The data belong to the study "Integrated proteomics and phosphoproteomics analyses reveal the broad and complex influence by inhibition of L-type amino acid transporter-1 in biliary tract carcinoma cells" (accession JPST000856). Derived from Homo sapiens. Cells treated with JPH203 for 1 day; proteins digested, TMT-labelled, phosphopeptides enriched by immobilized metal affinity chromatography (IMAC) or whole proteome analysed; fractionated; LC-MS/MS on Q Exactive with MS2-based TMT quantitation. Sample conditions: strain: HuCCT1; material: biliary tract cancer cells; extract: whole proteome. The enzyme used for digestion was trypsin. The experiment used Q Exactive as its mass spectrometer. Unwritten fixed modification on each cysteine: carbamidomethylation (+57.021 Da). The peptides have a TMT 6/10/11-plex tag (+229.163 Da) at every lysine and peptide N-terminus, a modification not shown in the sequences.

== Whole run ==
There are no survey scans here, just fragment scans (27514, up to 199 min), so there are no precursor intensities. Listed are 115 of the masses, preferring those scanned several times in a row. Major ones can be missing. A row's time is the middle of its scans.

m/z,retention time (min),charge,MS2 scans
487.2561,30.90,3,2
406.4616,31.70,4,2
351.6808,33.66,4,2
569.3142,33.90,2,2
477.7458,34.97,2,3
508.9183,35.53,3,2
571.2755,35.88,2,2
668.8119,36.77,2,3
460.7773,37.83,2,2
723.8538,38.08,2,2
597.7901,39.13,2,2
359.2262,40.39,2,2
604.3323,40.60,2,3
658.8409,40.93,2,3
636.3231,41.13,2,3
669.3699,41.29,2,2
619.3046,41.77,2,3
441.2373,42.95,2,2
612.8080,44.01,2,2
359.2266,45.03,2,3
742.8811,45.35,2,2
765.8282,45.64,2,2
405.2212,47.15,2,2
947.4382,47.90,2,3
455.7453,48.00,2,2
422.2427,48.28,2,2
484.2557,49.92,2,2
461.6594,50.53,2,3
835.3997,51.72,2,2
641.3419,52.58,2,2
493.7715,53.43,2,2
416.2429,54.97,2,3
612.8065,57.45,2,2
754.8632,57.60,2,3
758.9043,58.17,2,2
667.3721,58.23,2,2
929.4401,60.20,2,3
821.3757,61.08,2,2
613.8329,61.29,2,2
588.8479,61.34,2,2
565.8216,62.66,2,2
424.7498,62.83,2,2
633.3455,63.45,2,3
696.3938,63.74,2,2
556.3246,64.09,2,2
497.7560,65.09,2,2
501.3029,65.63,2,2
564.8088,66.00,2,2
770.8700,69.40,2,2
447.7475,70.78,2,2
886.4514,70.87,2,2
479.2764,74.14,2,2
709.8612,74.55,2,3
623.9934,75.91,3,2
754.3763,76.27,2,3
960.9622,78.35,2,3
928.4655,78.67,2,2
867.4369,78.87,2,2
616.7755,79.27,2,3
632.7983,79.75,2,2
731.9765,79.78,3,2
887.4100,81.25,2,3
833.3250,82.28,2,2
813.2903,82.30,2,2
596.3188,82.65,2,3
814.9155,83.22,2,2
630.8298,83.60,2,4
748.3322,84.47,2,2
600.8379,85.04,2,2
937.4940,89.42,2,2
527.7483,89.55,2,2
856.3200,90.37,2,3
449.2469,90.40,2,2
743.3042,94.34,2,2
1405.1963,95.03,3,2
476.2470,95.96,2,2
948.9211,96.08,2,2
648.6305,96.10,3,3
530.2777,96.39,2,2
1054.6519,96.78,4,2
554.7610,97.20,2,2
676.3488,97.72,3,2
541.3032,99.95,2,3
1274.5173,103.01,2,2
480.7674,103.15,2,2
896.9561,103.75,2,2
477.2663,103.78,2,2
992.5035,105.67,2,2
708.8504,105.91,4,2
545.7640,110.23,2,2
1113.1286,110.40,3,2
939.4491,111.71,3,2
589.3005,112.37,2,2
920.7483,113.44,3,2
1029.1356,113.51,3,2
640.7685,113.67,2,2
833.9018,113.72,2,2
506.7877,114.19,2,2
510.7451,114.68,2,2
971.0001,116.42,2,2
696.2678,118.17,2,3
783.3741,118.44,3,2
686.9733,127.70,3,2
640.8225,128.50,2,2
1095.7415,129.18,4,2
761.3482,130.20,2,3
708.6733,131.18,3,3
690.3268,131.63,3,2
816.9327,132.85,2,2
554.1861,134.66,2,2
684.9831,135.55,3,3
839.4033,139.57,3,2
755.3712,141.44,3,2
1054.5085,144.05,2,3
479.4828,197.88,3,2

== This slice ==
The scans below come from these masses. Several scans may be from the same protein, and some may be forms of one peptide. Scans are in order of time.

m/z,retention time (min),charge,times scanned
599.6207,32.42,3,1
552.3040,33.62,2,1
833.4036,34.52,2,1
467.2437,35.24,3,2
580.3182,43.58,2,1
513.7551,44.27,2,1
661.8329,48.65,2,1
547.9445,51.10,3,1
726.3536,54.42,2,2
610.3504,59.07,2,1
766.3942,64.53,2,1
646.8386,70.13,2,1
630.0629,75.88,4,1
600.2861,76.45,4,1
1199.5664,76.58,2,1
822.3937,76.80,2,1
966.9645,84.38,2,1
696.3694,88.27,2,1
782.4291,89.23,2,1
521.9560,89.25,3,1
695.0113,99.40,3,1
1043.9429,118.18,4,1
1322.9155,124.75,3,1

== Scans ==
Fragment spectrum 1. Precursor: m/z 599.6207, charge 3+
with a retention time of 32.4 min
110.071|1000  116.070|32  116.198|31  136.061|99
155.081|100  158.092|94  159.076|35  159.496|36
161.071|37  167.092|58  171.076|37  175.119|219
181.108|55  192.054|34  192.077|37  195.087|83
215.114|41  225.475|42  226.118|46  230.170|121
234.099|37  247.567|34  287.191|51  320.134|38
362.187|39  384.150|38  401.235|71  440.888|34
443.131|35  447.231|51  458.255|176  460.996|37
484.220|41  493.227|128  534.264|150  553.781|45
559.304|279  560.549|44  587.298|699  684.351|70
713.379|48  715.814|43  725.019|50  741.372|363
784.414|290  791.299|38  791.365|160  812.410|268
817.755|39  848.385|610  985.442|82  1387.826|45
Fragment ions: immonium H (110.071) | PG internal (155.081) | y(1)-NH3 (158.092) | AS internal (159.076) | HG-CO internal (167.092) | y(1) (175.119) | HG internal (195.087) | y(2)-NH3 (215.114) | PGA internal (226.118) | tag ion (230.170) | b(1) (287.191) | b(3) (401.235) | y(5) (447.231) | b(4) (458.255) | y(11)-H2O 2+ (484.220) | y(11) 2+ (493.227) | y(6) (534.264) | a(5) (559.304) | b(5) (587.298) | b(6) (684.351) | a(7) (713.379) | b(7) (741.372) | a(8) (784.414) | y(9) (791.365) | b(8) (812.410) | y(10) (848.385) | y(11) (985.442)
Ranked matches:
* GGGGEPGAHGGAESGASGR [0.99]

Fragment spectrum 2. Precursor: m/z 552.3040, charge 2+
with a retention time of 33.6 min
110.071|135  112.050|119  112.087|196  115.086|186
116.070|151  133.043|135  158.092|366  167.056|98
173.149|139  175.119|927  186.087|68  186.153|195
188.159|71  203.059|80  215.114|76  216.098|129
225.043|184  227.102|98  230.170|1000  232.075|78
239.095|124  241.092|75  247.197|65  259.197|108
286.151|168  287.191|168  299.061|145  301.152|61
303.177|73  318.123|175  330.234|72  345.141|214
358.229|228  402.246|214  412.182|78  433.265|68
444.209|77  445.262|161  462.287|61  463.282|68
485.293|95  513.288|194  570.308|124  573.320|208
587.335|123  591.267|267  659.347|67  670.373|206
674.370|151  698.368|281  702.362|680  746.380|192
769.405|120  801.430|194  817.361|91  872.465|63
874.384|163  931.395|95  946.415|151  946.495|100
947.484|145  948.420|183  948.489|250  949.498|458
Fragment ions: immonium R-NH3 (112.087) | y(1)-NH3 (158.092) | y(1) (175.119) | y(2)-NH3 (215.114) | tag ion (230.170) | y(3)-NH3 (286.151) | y(3) (303.177) | a(1) (330.234) | SQE internal (345.141) | b(1) (358.229) | y(4) (402.246) | SQEV internal (444.209) | b(2) (445.262) | b(3) (573.320) | y(6) (659.347) | a(4) (674.370) | b(4) (702.362) | y(7) (746.380) | b(5) (801.430) | b(6) (872.465)
Ranked matches:
* QSQEVAGR [0.99]

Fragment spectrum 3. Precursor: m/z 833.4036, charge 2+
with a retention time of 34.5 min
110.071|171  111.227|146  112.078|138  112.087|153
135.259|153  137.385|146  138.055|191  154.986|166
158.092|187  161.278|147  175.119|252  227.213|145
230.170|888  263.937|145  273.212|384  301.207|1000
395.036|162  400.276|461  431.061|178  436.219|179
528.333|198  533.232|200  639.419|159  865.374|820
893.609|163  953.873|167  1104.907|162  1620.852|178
Fragment ions: immonium R-NH3 (112.087) | y(1)-NH3 (158.092) | y(1) (175.119) | tag ion (230.170) | a(1) (273.212) | b(1) (301.207) | b(2) (400.276) | y(4) (436.219) | b(3) (528.333) | y(5)-NH3 (533.232) | y(10) (865.374)
Ranked matches:
* AVQGTDGGGGSNSSSR [0.90]

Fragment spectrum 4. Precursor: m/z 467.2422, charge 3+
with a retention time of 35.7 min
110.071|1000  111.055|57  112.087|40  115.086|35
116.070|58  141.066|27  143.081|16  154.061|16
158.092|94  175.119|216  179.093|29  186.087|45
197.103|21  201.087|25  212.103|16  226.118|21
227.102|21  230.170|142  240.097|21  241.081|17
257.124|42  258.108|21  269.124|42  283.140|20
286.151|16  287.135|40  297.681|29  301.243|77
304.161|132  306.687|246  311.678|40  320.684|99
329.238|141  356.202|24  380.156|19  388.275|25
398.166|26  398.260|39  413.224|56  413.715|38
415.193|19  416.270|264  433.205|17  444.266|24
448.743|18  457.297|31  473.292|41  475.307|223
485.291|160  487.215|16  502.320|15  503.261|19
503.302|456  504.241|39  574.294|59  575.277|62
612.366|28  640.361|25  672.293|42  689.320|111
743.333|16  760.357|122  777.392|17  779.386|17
Fragment ions: immonium H (110.071) | immonium R-NH3 (112.087) | AA-CO internal (115.086) | AA internal (143.081) | y(1)-NH3 (158.092) | y(1) (175.119) | AN internal (186.087) | AQ(deam) internal (201.087) | tag ion (230.170) | ANA internal (257.124) | y(2)-H2O (286.151) | y(2)-NH3 (287.135) | a(1) (301.243) | y(2) (304.161) | b(4)-H2O 2+ (311.678) | b(4) 2+ (320.684) | b(1) (329.238) | b(5) 2+ (356.202) | a(2) (388.275) | b(2)-H2O (398.260) | b(6) 2+ (413.224) | y(3)-H2O (415.193) | b(2) (416.270) | y(3) (433.205) | b(7) 2+ (448.743) | a(3) (475.307) | b(3)-H2O (485.291) | y(4)-NH3 (487.215) | b(3) (503.302) | y(4) (504.241) | y(5) (575.277) | a(4) (612.366) | b(4) (640.361) | y(6)-NH3 (672.293) | y(6) (689.320) | y(7)-NH3 (743.333) | y(7) (760.357)
Ranked matches:
* VSSHANAAQ(deam)ER [0.99]

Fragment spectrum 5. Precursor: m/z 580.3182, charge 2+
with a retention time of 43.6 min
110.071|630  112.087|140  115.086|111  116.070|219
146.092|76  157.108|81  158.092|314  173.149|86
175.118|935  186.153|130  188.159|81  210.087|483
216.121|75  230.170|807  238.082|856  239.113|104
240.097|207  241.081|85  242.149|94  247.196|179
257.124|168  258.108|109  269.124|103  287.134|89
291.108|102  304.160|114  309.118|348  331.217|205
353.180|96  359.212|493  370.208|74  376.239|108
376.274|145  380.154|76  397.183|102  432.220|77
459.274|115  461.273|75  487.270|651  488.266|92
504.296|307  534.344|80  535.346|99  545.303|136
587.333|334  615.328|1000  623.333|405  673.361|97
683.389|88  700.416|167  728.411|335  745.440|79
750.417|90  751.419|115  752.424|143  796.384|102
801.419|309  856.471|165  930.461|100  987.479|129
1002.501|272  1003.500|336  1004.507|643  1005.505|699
Fragment ions: immonium R-NH3 (112.087) | y(1)-H2O (157.108) | y(1)-NH3 (158.092) | y(1) (175.118) | tag ion (230.170) | y(2)-NH3 (287.134) | y(2) (304.160) | a(1) (331.217) | b(1) (359.212) | QQL internal (370.208) | y(3) (432.220) | a(2) (459.274) | b(2) (487.270) | y(4) (545.303) | a(3) (587.333) | b(3) (615.328) | y(5) (673.361) | a(4) (700.416) | b(4) (728.411) | y(6) (801.419) | b(5) (856.471)
Ranked matches:
* EQQLQER [0.99]

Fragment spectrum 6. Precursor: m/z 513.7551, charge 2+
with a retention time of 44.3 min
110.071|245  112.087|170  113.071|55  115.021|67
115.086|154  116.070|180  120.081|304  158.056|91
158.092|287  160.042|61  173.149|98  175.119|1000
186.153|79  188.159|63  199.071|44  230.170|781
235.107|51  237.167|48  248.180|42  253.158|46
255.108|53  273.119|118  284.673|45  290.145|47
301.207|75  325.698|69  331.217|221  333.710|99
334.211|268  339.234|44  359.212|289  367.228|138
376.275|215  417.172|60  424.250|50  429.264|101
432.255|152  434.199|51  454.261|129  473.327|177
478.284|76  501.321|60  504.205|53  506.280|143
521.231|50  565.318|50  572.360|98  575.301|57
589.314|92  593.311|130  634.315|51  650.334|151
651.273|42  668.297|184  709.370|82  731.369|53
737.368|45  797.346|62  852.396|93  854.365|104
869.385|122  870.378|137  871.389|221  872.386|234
Fragment ions: immonium R-NH3 (112.087) | immonium F (120.081) | y(1)-NH3 (158.092) | y(1) (175.119) | tag ion (230.170) | y(2)-NH3 (273.119) | y(2) (290.145) | a(1) (331.217) | b(1) (359.212) | y(4)-NH3 (417.172) | y(4) (434.199) | a(2) (478.284) | y(5)-NH3 (504.205) | b(2) (506.280) | y(5) (521.231) | a(3) (565.318) | b(3)-H2O (575.301) | b(3) (593.311) | b(4) (650.334) | y(6)-NH3 (651.273) | y(6) (668.297) | a(5) (709.370) | b(5) (737.368) | b(6) (852.396)
Ranked matches:
* EFSGSDR [0.99]

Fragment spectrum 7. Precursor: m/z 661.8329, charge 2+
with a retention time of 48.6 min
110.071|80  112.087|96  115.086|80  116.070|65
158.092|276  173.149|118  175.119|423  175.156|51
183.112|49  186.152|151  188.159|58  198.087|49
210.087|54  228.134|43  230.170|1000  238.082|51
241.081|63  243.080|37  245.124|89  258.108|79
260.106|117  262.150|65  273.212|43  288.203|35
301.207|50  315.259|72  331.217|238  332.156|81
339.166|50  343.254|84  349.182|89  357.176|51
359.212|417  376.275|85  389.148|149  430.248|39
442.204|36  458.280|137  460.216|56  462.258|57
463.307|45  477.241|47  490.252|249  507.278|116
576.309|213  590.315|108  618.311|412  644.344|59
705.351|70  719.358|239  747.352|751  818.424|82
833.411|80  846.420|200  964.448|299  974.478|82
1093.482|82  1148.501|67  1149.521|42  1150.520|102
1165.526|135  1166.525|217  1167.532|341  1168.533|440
Fragment ions: immonium R-NH3 (112.087) | y(1)-NH3 (158.092) | y(1) (175.119) | VQ internal (228.134) | tag ion (230.170) | y(2)-NH3 (245.124) | QE internal (258.108) | MQ internal (260.106) | y(2) (262.150) | a(1) (331.217) | y(3)-NH3 (332.156) | QEV-H2O internal (339.166) | y(3) (349.182) | QEV internal (357.176) | b(1) (359.212) | MQE internal (389.148) | y(4)-NH3 (460.216) | a(2) (462.258) | y(4) (477.241) | b(2) (490.252) | y(5) (576.309) | a(3) (590.315) | b(3) (618.311) | y(6) (705.351) | a(4) (719.358) | b(4) (747.352) | a(5) (818.424) | y(7) (833.411) | b(5) (846.420) | y(8) (964.448) | b(6) (974.478)
Ranked matches:
* EMQEVQSSR [0.99]

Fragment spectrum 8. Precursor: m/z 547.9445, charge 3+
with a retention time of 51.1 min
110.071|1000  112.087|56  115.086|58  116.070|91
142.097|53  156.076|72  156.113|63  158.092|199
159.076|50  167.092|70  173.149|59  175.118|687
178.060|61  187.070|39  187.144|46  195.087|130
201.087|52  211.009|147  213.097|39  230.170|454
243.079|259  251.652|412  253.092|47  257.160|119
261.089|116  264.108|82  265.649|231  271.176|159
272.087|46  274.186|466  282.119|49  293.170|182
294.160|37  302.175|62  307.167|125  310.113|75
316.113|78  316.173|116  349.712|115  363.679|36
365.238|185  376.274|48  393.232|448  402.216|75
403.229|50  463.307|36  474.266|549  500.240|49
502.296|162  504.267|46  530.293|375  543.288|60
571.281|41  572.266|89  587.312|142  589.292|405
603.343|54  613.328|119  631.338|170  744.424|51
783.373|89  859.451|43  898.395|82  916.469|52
Fragment ions: immonium H (110.071) | immonium R-NH3 (112.087) | y(1)-NH3 (158.092) | N(deam)A-CO internal (159.076) | GH-CO internal (167.092) | y(1) (175.118) | N(deam)A internal (187.070) | GH internal (195.087) | AE internal (201.087) | tag ion (230.170) | HN(deam) internal (253.092) | y(2)-NH3 (257.160) | b(2) 2+ (265.649) | y(2) (274.186) | b(3)-H2O 2+ (307.167) | N(deam)GH internal (310.113) | N(deam)AE internal (316.113) | b(3) 2+ (316.173) | y(6) 2+ (363.679) | a(1) (365.238) | b(1) (393.232) | y(3) (403.229) | y(4) (474.266) | a(2) (502.296) | b(2) (530.293) | y(5)-H2O (571.281) | y(5)-NH3 (572.266) | y(5) (589.292) | a(3) (603.343) | b(3)-H2O (613.328) | b(3) (631.338) | b(4) (744.424) | y(7) (783.373) | b(5) (859.451) | y(8) (898.395) | b(6) (916.469)
Ranked matches:
* YHTIN(deam)GHN(deam)AEVR [0.99]

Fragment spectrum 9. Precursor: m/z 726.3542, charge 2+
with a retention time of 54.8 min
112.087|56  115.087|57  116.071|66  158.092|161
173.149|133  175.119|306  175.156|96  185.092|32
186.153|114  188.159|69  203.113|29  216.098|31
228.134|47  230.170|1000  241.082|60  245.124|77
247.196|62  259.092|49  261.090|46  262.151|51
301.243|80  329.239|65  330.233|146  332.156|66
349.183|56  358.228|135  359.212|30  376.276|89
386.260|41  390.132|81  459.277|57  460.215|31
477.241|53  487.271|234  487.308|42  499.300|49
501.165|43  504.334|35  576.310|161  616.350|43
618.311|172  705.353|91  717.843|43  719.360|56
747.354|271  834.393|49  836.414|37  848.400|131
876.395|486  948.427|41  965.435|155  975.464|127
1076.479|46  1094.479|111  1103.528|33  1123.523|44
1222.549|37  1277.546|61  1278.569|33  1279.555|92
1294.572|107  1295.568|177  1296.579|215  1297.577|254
Relative to scan 7, the neutral mass is about 129.04 Da heavier. Shared peaks include that scan's y(1), y(2), y(3), y(4), y(5) and y(6). Moved by the same mass: that scan's b(3) to 747.354 (b(4) here), b(4) to 876.395 (b(5) here), b(5) to 975.464 (b(6) here), b(6) to 1103.528 (b(7) here).
Fragment ions: immonium R-NH3 (112.087) | y(1)-NH3 (158.092) | y(1) (175.119) | QS internal (216.098) | VQ internal (228.134) | tag ion (230.170) | Q(deam)E-H2O internal (241.082) | y(2)-NH3 (245.124) | Q(deam)E internal (259.092) | EM internal (261.090) | y(2) (262.151) | a(1) (330.233) | y(3)-NH3 (332.156) | y(3) (349.183) | b(1) (358.228) | EMQ(deam) internal (390.132) | a(2) (459.277) | y(4)-NH3 (460.215) | y(4) (477.241) | b(2) (487.271) | y(5) (576.310) | b(3) (618.311) | y(6) (705.353) | prec-NH3 2+ (717.843) | a(4) (719.360) | b(4) (747.354) | y(7) (834.393) | a(5) (848.400) | b(5) (876.395) | y(8) (965.435) | b(6) (975.464) | y(9) (1094.479) | b(7) (1103.528)
Ranked matches:
* QEMQ(deam)EVQSSR [0.99]

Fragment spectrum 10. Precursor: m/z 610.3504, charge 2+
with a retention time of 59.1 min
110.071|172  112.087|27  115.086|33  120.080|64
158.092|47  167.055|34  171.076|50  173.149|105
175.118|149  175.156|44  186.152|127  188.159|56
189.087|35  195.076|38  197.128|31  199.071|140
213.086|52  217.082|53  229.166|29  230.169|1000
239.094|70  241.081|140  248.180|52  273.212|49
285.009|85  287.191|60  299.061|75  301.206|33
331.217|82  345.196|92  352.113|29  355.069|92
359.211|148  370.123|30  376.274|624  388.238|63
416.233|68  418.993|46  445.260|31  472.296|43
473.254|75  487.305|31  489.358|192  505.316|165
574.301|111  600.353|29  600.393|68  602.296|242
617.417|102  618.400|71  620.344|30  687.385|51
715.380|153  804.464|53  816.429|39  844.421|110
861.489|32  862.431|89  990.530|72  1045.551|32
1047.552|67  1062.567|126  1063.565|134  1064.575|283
Fragment ions: tag ion (230.169) | b(1) (287.191) | y(1) (376.274) | a(2) (388.238) | b(2) (416.233) | a(3) (445.260) | b(3) (473.254) | y(2)-H2O (487.305) | y(2) (505.316) | a(4) (574.301) | y(3)-H2O (600.393) | b(4) (602.296) | y(3) (618.400) | a(5) (687.385) | b(5) (715.380) | y(5) (804.464) | a(6) (816.429) | b(6) (844.421)
Ranked matches:
* GEGEIEK [0.99]

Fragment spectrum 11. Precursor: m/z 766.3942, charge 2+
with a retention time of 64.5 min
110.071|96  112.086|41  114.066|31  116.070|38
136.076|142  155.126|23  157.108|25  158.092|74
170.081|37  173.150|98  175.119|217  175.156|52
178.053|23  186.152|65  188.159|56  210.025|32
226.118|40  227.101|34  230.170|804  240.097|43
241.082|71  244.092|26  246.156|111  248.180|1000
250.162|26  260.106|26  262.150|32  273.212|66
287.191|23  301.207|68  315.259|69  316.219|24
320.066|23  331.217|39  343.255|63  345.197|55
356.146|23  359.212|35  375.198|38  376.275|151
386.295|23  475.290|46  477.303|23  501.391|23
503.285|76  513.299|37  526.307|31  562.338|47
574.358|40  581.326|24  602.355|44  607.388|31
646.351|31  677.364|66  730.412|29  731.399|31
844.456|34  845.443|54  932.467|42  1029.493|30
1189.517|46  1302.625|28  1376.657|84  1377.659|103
Fragment ions: immonium R-NH3 (112.086) | y(1)-H2O (157.108) | y(1)-NH3 (158.092) | y(1) (175.119) | tag ion (230.170) | y(2) (246.156) | a(1) (315.259) | b(1) (343.255) | y(3) (375.198) | a(2) (475.290) | b(2) (503.285) | a(3) (574.358) | b(3) (602.355) | b(4) (730.412) | b(5) (845.443) | b(6) (932.467) | y(9) (1029.493) | y(10) (1189.517)
Ranked matches:
* LCVQN(deam)SPQEAR [0.55]
* LCVQ(deam)NSPQEAR [0.40]
Localization is not certain.

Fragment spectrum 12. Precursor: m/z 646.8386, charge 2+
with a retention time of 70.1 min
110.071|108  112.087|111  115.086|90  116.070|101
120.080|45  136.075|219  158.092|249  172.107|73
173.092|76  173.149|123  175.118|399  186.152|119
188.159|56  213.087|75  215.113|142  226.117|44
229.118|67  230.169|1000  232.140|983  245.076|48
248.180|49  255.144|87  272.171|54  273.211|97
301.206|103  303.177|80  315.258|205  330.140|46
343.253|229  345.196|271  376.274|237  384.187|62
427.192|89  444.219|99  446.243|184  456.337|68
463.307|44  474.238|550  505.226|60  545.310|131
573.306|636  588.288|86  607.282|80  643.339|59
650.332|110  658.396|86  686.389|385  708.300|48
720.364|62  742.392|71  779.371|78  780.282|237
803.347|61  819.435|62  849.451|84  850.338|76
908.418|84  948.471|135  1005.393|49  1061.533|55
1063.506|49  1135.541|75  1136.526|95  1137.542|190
Fragment ions: immonium R-NH3 (112.087) | immonium Y (136.075) | y(1)-NH3 (158.092) | y(1) (175.118) | PD internal (213.087) | y(2)-NH3 (215.113) | Q(deam)V internal (229.118) | tag ion (230.169) | y(2) (232.140) | y(3)-NH3 (330.140) | b(1) (345.196) | y(4)-NH3 (427.192) | y(4) (444.219) | a(2) (446.243) | b(2) (474.238) | a(3) (545.310) | b(3) (573.306) | y(5) (607.282) | a(4) (658.396) | b(4) (686.389) | y(6) (720.364) | y(7) (819.435) | b(5) (849.451) | y(8) (948.471) | b(7) (1061.533)
Ranked matches:
* DQ(deam)VIYPDGR [0.99]

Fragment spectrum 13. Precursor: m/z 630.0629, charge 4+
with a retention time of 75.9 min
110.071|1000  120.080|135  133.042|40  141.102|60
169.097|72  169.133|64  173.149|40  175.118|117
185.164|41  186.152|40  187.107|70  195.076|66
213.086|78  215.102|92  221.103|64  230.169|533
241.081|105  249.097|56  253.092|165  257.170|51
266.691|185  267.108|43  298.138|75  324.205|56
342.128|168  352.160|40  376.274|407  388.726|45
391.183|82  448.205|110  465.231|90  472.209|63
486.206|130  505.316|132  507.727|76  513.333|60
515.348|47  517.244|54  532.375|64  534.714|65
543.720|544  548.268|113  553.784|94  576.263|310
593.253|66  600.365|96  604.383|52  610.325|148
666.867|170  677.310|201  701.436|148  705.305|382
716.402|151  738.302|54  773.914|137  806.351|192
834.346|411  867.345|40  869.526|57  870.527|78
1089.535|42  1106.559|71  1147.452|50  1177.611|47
Fragment ions: immonium H (110.071) | immonium C(cam) (133.042) | DV-CO internal (187.107) | DV internal (215.102) | tag ion (230.169) | EH-H2O internal (249.097) | HD internal (253.092) | y(2) 2+ (266.691) | EH internal (267.108) | y(3) 2+ (324.205) | HDV internal (352.160) | y(1) (376.274) | y(4) 2+ (388.726) | b(6) 2+ (486.206) | y(2)-NH3 (515.348) | y(2) (532.375) | b(7)-H2O 2+ (534.714) | b(7) 2+ (543.720) | a(3) (548.268) | y(7) 2+ (553.784) | b(3) (576.263) | b(8) 2+ (593.253) | y(8) 2+ (610.325) | y(9) 2+ (666.867) | a(4) (677.310) | b(4) (705.305) | y(10) 2+ (716.402) | y(11) 2+ (773.914) | a(5) (806.351) | b(5) (834.346) | y(7)-NH3 (1089.535) | y(7) (1106.559)
Ranked matches:
* CGQ(deam)EEHDVLLSNEEDRK [0.75]

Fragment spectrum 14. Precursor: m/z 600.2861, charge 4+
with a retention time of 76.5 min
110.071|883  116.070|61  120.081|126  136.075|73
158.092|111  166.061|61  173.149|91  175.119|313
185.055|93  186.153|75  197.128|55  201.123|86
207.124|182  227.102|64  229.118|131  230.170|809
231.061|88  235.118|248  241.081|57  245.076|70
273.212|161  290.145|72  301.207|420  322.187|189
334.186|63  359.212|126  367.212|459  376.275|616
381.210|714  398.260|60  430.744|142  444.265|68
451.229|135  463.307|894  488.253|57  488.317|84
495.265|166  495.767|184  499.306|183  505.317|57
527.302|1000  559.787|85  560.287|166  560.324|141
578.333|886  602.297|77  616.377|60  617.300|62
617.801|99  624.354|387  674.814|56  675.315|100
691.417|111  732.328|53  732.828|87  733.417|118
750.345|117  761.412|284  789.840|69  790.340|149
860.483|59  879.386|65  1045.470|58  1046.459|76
Fragment ions: immonium H (110.071) | VE-CO internal (201.123) | PH-CO internal (207.124) | PE internal (227.102) | VE internal (229.118) | tag ion (230.170) | DD internal (231.061) | PH internal (235.118) | ED internal (245.076) | a(1) (273.212) | b(1) (301.207) | PHV internal (334.186) | y(1) (376.275) | b(5) 2+ (381.210) | b(2) (398.260) | b(6) 2+ (430.744) | y(2) (463.307) | b(7) 2+ (495.265) | b(7) 2+ 13C (495.767) | a(3) (499.306) | b(3) (527.302) | b(8) 2+ (559.787) | y(3)-H2O (560.324) | y(3) (578.333) | b(9) 2+ (617.300) | b(4) (624.354) | b(10) 2+ (674.814) | y(4) (691.417) | b(11) 2+ (732.328) | b(11) 2+ 13C (732.828) | a(5) (733.417) | b(5) (761.412) | b(12) 2+ (789.840) | b(6) (860.483) | y(13)-NH3 2+ (879.386)
Ranked matches:
* APEPHVEEDDDDELDSK [0.99]

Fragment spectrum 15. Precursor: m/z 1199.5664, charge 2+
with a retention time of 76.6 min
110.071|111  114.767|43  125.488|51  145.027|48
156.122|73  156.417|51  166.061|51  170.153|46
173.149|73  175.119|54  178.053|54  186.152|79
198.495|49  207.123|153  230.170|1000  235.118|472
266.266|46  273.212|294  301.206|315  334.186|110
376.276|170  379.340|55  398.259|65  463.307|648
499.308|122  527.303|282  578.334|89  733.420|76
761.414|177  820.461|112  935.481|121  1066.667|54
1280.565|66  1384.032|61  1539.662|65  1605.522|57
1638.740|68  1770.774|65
The same neutral mass as scan 14, in a different charge state and at about the same time. Shared peaks include scan 14's b(1), b(2), b(3), b(5), y(1), y(2) and y(3).
Fragment ions: immonium H (110.071) | PH-CO internal (207.123) | tag ion (230.170) | PH internal (235.118) | a(1) (273.212) | b(1) (301.206) | PHV internal (334.186) | y(1) (376.276) | b(2) (398.259) | y(2) (463.307) | a(3) (499.308) | b(3) (527.303) | y(3) (578.334) | a(5) (733.420) | b(5) (761.414) | y(5) (820.461) | y(6) (935.481) | y(9) (1280.565)
Ranked matches:
* APEPHVEEDDDDELDSK [0.99]

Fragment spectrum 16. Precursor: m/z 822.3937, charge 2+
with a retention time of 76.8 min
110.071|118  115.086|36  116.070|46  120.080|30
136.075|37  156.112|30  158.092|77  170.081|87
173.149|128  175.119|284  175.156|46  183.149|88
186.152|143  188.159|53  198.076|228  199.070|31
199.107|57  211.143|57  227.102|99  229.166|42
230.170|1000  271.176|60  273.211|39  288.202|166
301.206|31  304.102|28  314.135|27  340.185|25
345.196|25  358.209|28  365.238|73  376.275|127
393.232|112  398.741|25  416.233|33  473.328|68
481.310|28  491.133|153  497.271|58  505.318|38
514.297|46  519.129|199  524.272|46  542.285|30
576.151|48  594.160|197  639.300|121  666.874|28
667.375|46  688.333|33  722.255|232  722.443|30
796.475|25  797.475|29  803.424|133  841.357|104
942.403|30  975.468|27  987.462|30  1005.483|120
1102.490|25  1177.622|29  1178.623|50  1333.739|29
Fragment ions: immonium Y (136.075) | y(1)-NH3 (158.092) | y(1) (175.119) | tag ion (230.170) | y(2)-NH3 (271.176) | y(2) (288.202) | SPE internal (314.135) | PEL internal (340.185) | a(1) (365.238) | b(1) (393.232) | y(4)-NH3 (497.271) | y(4) (514.297) | b(2) (524.272) | b(3) (639.300) | y(7) (803.424) | b(5) (841.357) | b(6) (942.403) | y(9) (1005.483) | y(10)-H2O (1102.490)
Ranked matches:
* YMN(deam)SDTTSPELR [0.99]

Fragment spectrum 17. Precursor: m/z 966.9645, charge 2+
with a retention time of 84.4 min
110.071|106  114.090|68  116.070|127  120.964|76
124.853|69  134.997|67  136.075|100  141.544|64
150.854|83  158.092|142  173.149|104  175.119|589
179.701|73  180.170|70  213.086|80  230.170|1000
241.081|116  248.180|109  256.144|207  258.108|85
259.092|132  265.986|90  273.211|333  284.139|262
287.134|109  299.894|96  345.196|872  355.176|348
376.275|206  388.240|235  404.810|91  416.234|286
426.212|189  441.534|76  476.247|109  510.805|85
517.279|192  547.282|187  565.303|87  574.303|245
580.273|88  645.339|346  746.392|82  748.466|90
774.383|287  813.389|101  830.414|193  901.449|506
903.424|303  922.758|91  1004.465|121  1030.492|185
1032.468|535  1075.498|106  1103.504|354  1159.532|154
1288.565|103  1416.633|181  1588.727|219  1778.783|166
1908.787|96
Fragment ions: y(1)-NH3 (158.092) | y(1) (175.119) | tag ion (230.170) | EE-H2O internal (241.081) | PW-CO internal (256.144) | GAE internal (258.108) | EE internal (259.092) | PW internal (284.139) | y(2)-NH3 (287.134) | b(1) (345.196) | APW internal (355.176) | a(2) (388.240) | b(2) (416.234) | APWA internal (426.212) | y(4) (476.247) | b(3) (517.279) | y(5) (547.282) | b(4) (574.303) | y(10) 2+ (580.273) | b(5) (645.339) | a(6) (746.392) | b(6) (774.383) | y(7)-NH3 (813.389) | y(7) (830.414) | y(8) (901.449) | b(7) (903.424) | a(8) (1004.465) | y(9) (1030.492) | b(8) (1032.468) | b(9) (1103.504) | y(10) (1159.532) | y(13) (1416.633) | y(15) (1588.727)
Ranked matches:
* DATGAEEEAPWAATER [0.99]

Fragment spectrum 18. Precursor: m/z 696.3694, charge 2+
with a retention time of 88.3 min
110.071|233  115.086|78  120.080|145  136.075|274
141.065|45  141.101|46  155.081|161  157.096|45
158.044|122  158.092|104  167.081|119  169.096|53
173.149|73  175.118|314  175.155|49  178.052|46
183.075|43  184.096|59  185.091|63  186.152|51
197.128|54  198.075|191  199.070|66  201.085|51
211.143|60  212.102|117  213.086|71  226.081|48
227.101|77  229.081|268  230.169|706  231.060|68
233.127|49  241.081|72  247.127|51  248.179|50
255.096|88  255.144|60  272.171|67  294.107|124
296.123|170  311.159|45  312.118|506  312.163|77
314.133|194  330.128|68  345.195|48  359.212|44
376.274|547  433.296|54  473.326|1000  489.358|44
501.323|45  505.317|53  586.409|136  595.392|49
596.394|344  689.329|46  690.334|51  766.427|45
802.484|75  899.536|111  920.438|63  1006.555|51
Fragment ions: -
Ranked matches: no peptide assigned

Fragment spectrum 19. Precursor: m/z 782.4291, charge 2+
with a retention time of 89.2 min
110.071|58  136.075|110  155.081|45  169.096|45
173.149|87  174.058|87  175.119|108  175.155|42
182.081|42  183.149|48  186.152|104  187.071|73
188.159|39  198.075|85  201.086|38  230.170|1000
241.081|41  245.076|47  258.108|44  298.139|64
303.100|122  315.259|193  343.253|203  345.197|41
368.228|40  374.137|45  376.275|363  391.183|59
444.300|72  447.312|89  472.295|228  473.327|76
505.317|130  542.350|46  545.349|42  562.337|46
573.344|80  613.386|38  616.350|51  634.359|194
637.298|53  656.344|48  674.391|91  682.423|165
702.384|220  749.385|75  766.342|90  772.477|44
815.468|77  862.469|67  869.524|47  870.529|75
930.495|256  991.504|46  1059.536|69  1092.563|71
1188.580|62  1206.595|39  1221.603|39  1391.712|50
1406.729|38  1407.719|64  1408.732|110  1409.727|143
Fragment ions: tag ion (230.170) | a(1) (315.259) | b(1) (343.253) | y(1) (376.275) | a(2) (444.300) | b(2) (472.295) | y(2) (505.317) | a(3) (545.349) | b(3) (573.344) | y(3)-H2O (616.350) | y(3) (634.359) | a(4) (674.391) | b(4) (702.384) | y(4) (749.385) | b(5) (815.468) | y(5) (862.469) | b(6) (930.495) | y(6) (991.504) | b(7) (1059.536) | y(7) (1092.563) | b(8) (1188.580) | y(8) (1221.603)
Ranked matches:
* LETELDEEK [0.99]

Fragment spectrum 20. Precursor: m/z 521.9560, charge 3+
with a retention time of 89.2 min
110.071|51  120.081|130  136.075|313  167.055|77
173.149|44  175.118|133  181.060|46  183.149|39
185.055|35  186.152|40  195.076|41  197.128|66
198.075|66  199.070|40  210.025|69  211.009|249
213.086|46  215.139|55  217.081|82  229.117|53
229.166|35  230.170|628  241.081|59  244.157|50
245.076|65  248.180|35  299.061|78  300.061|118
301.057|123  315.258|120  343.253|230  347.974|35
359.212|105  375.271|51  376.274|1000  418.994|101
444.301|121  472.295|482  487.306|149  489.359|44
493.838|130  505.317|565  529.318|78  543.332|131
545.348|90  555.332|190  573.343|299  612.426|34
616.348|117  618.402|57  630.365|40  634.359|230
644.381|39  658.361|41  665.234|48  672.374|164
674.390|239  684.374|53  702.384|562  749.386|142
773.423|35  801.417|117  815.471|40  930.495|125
Same neutral mass as scan 19, at another charge and at about the same time. The peaks in common include that scan's b(3), b(4), b(5), b(6), y(1), y(2), y(3) and y(4).
Fragment ions: DE-CO internal (217.081) | LD internal (229.117) | tag ion (230.170) | y(2)-H2O 2+ (244.157) | DE internal (245.076) | a(1) (315.258) | b(1) (343.253) | y(1) (376.274) | a(2) (444.301) | b(2) (472.295) | y(2)-H2O (487.306) | y(2) (505.317) | a(3) (545.348) | b(3)-H2O (555.332) | b(3) (573.343) | y(3)-H2O (616.348) | y(3) (634.359) | a(4) (674.390) | b(4)-H2O (684.374) | b(4) (702.384) | y(4) (749.386) | b(5) (815.471) | b(6) (930.495)
Ranked matches:
* LETELDEEK [0.99]

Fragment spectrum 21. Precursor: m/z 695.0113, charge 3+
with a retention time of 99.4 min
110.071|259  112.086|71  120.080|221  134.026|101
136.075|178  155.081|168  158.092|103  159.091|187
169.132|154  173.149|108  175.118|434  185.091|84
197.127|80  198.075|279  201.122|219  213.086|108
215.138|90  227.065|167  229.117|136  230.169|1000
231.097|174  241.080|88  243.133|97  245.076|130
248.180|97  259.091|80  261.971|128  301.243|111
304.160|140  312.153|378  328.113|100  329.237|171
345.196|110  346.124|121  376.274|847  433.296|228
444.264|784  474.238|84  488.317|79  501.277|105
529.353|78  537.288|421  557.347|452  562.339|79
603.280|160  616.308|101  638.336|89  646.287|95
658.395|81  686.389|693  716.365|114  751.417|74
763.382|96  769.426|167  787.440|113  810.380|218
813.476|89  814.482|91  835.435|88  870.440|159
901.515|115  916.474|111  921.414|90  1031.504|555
Fragment ions: -
Ranked matches: unassigned

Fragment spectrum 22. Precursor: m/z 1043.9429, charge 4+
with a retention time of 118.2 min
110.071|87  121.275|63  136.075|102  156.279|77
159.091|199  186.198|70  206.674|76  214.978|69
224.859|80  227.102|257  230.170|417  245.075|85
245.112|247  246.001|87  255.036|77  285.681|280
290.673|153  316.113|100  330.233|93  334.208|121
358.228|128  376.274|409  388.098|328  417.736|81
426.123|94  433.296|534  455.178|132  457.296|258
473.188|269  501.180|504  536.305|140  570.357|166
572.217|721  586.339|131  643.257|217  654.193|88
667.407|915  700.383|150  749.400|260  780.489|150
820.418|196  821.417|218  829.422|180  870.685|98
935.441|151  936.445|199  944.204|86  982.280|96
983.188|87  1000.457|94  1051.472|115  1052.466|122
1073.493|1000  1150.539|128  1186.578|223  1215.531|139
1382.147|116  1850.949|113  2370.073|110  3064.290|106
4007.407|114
Fragment ions: immonium H (110.071) | immonium W (159.091) | PE internal (227.102) | tag ion (230.170) | ED internal (245.075) | y(3) 2+ (285.681) | DEA internal (316.113) | a(2) (330.233) | y(4) 2+ (334.208) | b(2) (358.228) | y(1) (376.274) | y(2) (433.296) | b(3) (457.296) | y(3) (570.357) | b(4) (586.339) | y(4) (667.407) | b(5) (700.383) | y(5) (780.489) | b(6) (829.422) | b(8) (1073.493) | b(9) (1186.578)
Ranked matches:
* GAVENEEDLPELS(ph)DS(ph)GDEAAWEDEDDADLPHGK [0.90]

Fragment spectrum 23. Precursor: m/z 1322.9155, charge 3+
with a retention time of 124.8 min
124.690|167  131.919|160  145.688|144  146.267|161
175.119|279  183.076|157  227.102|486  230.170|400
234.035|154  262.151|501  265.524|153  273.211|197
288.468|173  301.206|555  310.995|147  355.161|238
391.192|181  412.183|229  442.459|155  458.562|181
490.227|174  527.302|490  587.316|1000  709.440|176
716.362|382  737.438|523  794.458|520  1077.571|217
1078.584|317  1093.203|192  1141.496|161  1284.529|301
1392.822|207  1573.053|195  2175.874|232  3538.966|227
Fragment ions: y(1) (175.119) | PE internal (227.102) | tag ion (230.170) | y(2) (262.151) | a(1) (273.211) | b(1) (301.206) | PEQ internal (355.161) | y(3) (391.192) | PADQ internal (412.183) | b(3) (527.302) | y(5) (587.316) | a(5) (709.440) | y(6) (716.362) | b(5) (737.438) | b(6) (794.458) | b(9) (1077.571)
Ranked matches:
* APEPLGPADQS(ph)ELGPEQLEAEVGESS(ph)DEEPVESR [0.40]
* APEPLGPADQS(ph)ELGPEQLEAEVGES(ph)SDEEPVESR [0.30]
* APEPLGPADQSELGPEQLEAEVGES(ph)S(ph)DEEPVESR [0.15]
Localization is not certain.

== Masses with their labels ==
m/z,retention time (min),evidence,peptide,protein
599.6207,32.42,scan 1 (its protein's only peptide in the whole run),GGGGEPGAHGGAESGASGR,ZNF703 (rests on one peptide)
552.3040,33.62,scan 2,QSQEVAGR,CGN
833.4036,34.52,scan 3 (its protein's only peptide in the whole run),AVQGTDGGGGSNSSSR,OSBPL10 (rests on one peptide)
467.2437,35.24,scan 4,VSSHANAAQ(deam)ER,CAVIN3
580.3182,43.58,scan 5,EQQLQER,EEA1
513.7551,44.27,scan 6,EFSGSDR,SNW1 (or a close relative)
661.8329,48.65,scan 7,EMQEVQSSR,HNRNPA2B1
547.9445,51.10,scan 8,YHTIN(deam)GHN(deam)AEVR,HNRNPA2B1
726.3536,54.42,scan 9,QEMQ(deam)EVQSSR,HNRNPA2B1
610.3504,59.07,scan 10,GEGEIEK,EEA1
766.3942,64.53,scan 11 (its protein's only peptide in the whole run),LCVQN(deam)SPQEAR (site uncertain),CSTF2 (rests on one peptide)
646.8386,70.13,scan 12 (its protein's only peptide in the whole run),DQ(deam)VIYPDGR,ABCD3 (rests on one peptide)
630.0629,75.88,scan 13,CGQ(deam)EEHDVLLSNEEDRK (uncertain),"TES, if the peptide is right"
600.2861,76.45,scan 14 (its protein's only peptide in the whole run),APEPHVEEDDDDELDSK,ARHGDIB (rests on one peptide)
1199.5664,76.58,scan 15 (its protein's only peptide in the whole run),APEPHVEEDDDDELDSK,ARHGDIB (rests on one peptide)
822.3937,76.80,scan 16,YMN(deam)SDTTSPELR,SIN3A
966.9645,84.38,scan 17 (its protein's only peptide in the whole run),DATGAEEEAPWAATER,MCAT (rests on one peptide)
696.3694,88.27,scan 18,no label,-
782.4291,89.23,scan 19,LETELDEEK,CGN
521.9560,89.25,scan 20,LETELDEEK,CGN
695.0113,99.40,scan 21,no label,-
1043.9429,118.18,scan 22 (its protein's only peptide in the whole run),GAVENEEDLPELS(ph)DS(ph)GDEAAWEDEDDADLPHGK,PRMT3 (rests on one peptide)
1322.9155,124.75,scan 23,APEPLGPADQS(ph)ELGPEQLEAEVGESS(ph)DEEPVESR (site uncertain),CAVIN3

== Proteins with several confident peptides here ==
- Scans 2, 19 and 20: 2 peptides of Cingulin (CGN, Q9P2M7). These scans cover residues 649-656 and 974-982 of its 1203 residues.
- Scans 4 and 23: 2 peptides of Caveolae-associated protein 3 (CAVIN3, Q969G5). These scans cover residues 88-98 and 141-174 of its 261 residues.
- Scans 5 and 10: 2 peptides of Early endosome antigen 1 (EEA1, Q15075). These scans cover residues 1095-1101 and 1302-1308 of its 1411 residues.
- Scans 7, 8 and 9: 3 peptides of Heterogeneous nuclear ribonucleoproteins A2/B1 (HNRNPA2B1, P22626). These scans cover residues 174-185 and 191-200 of its 353 residues.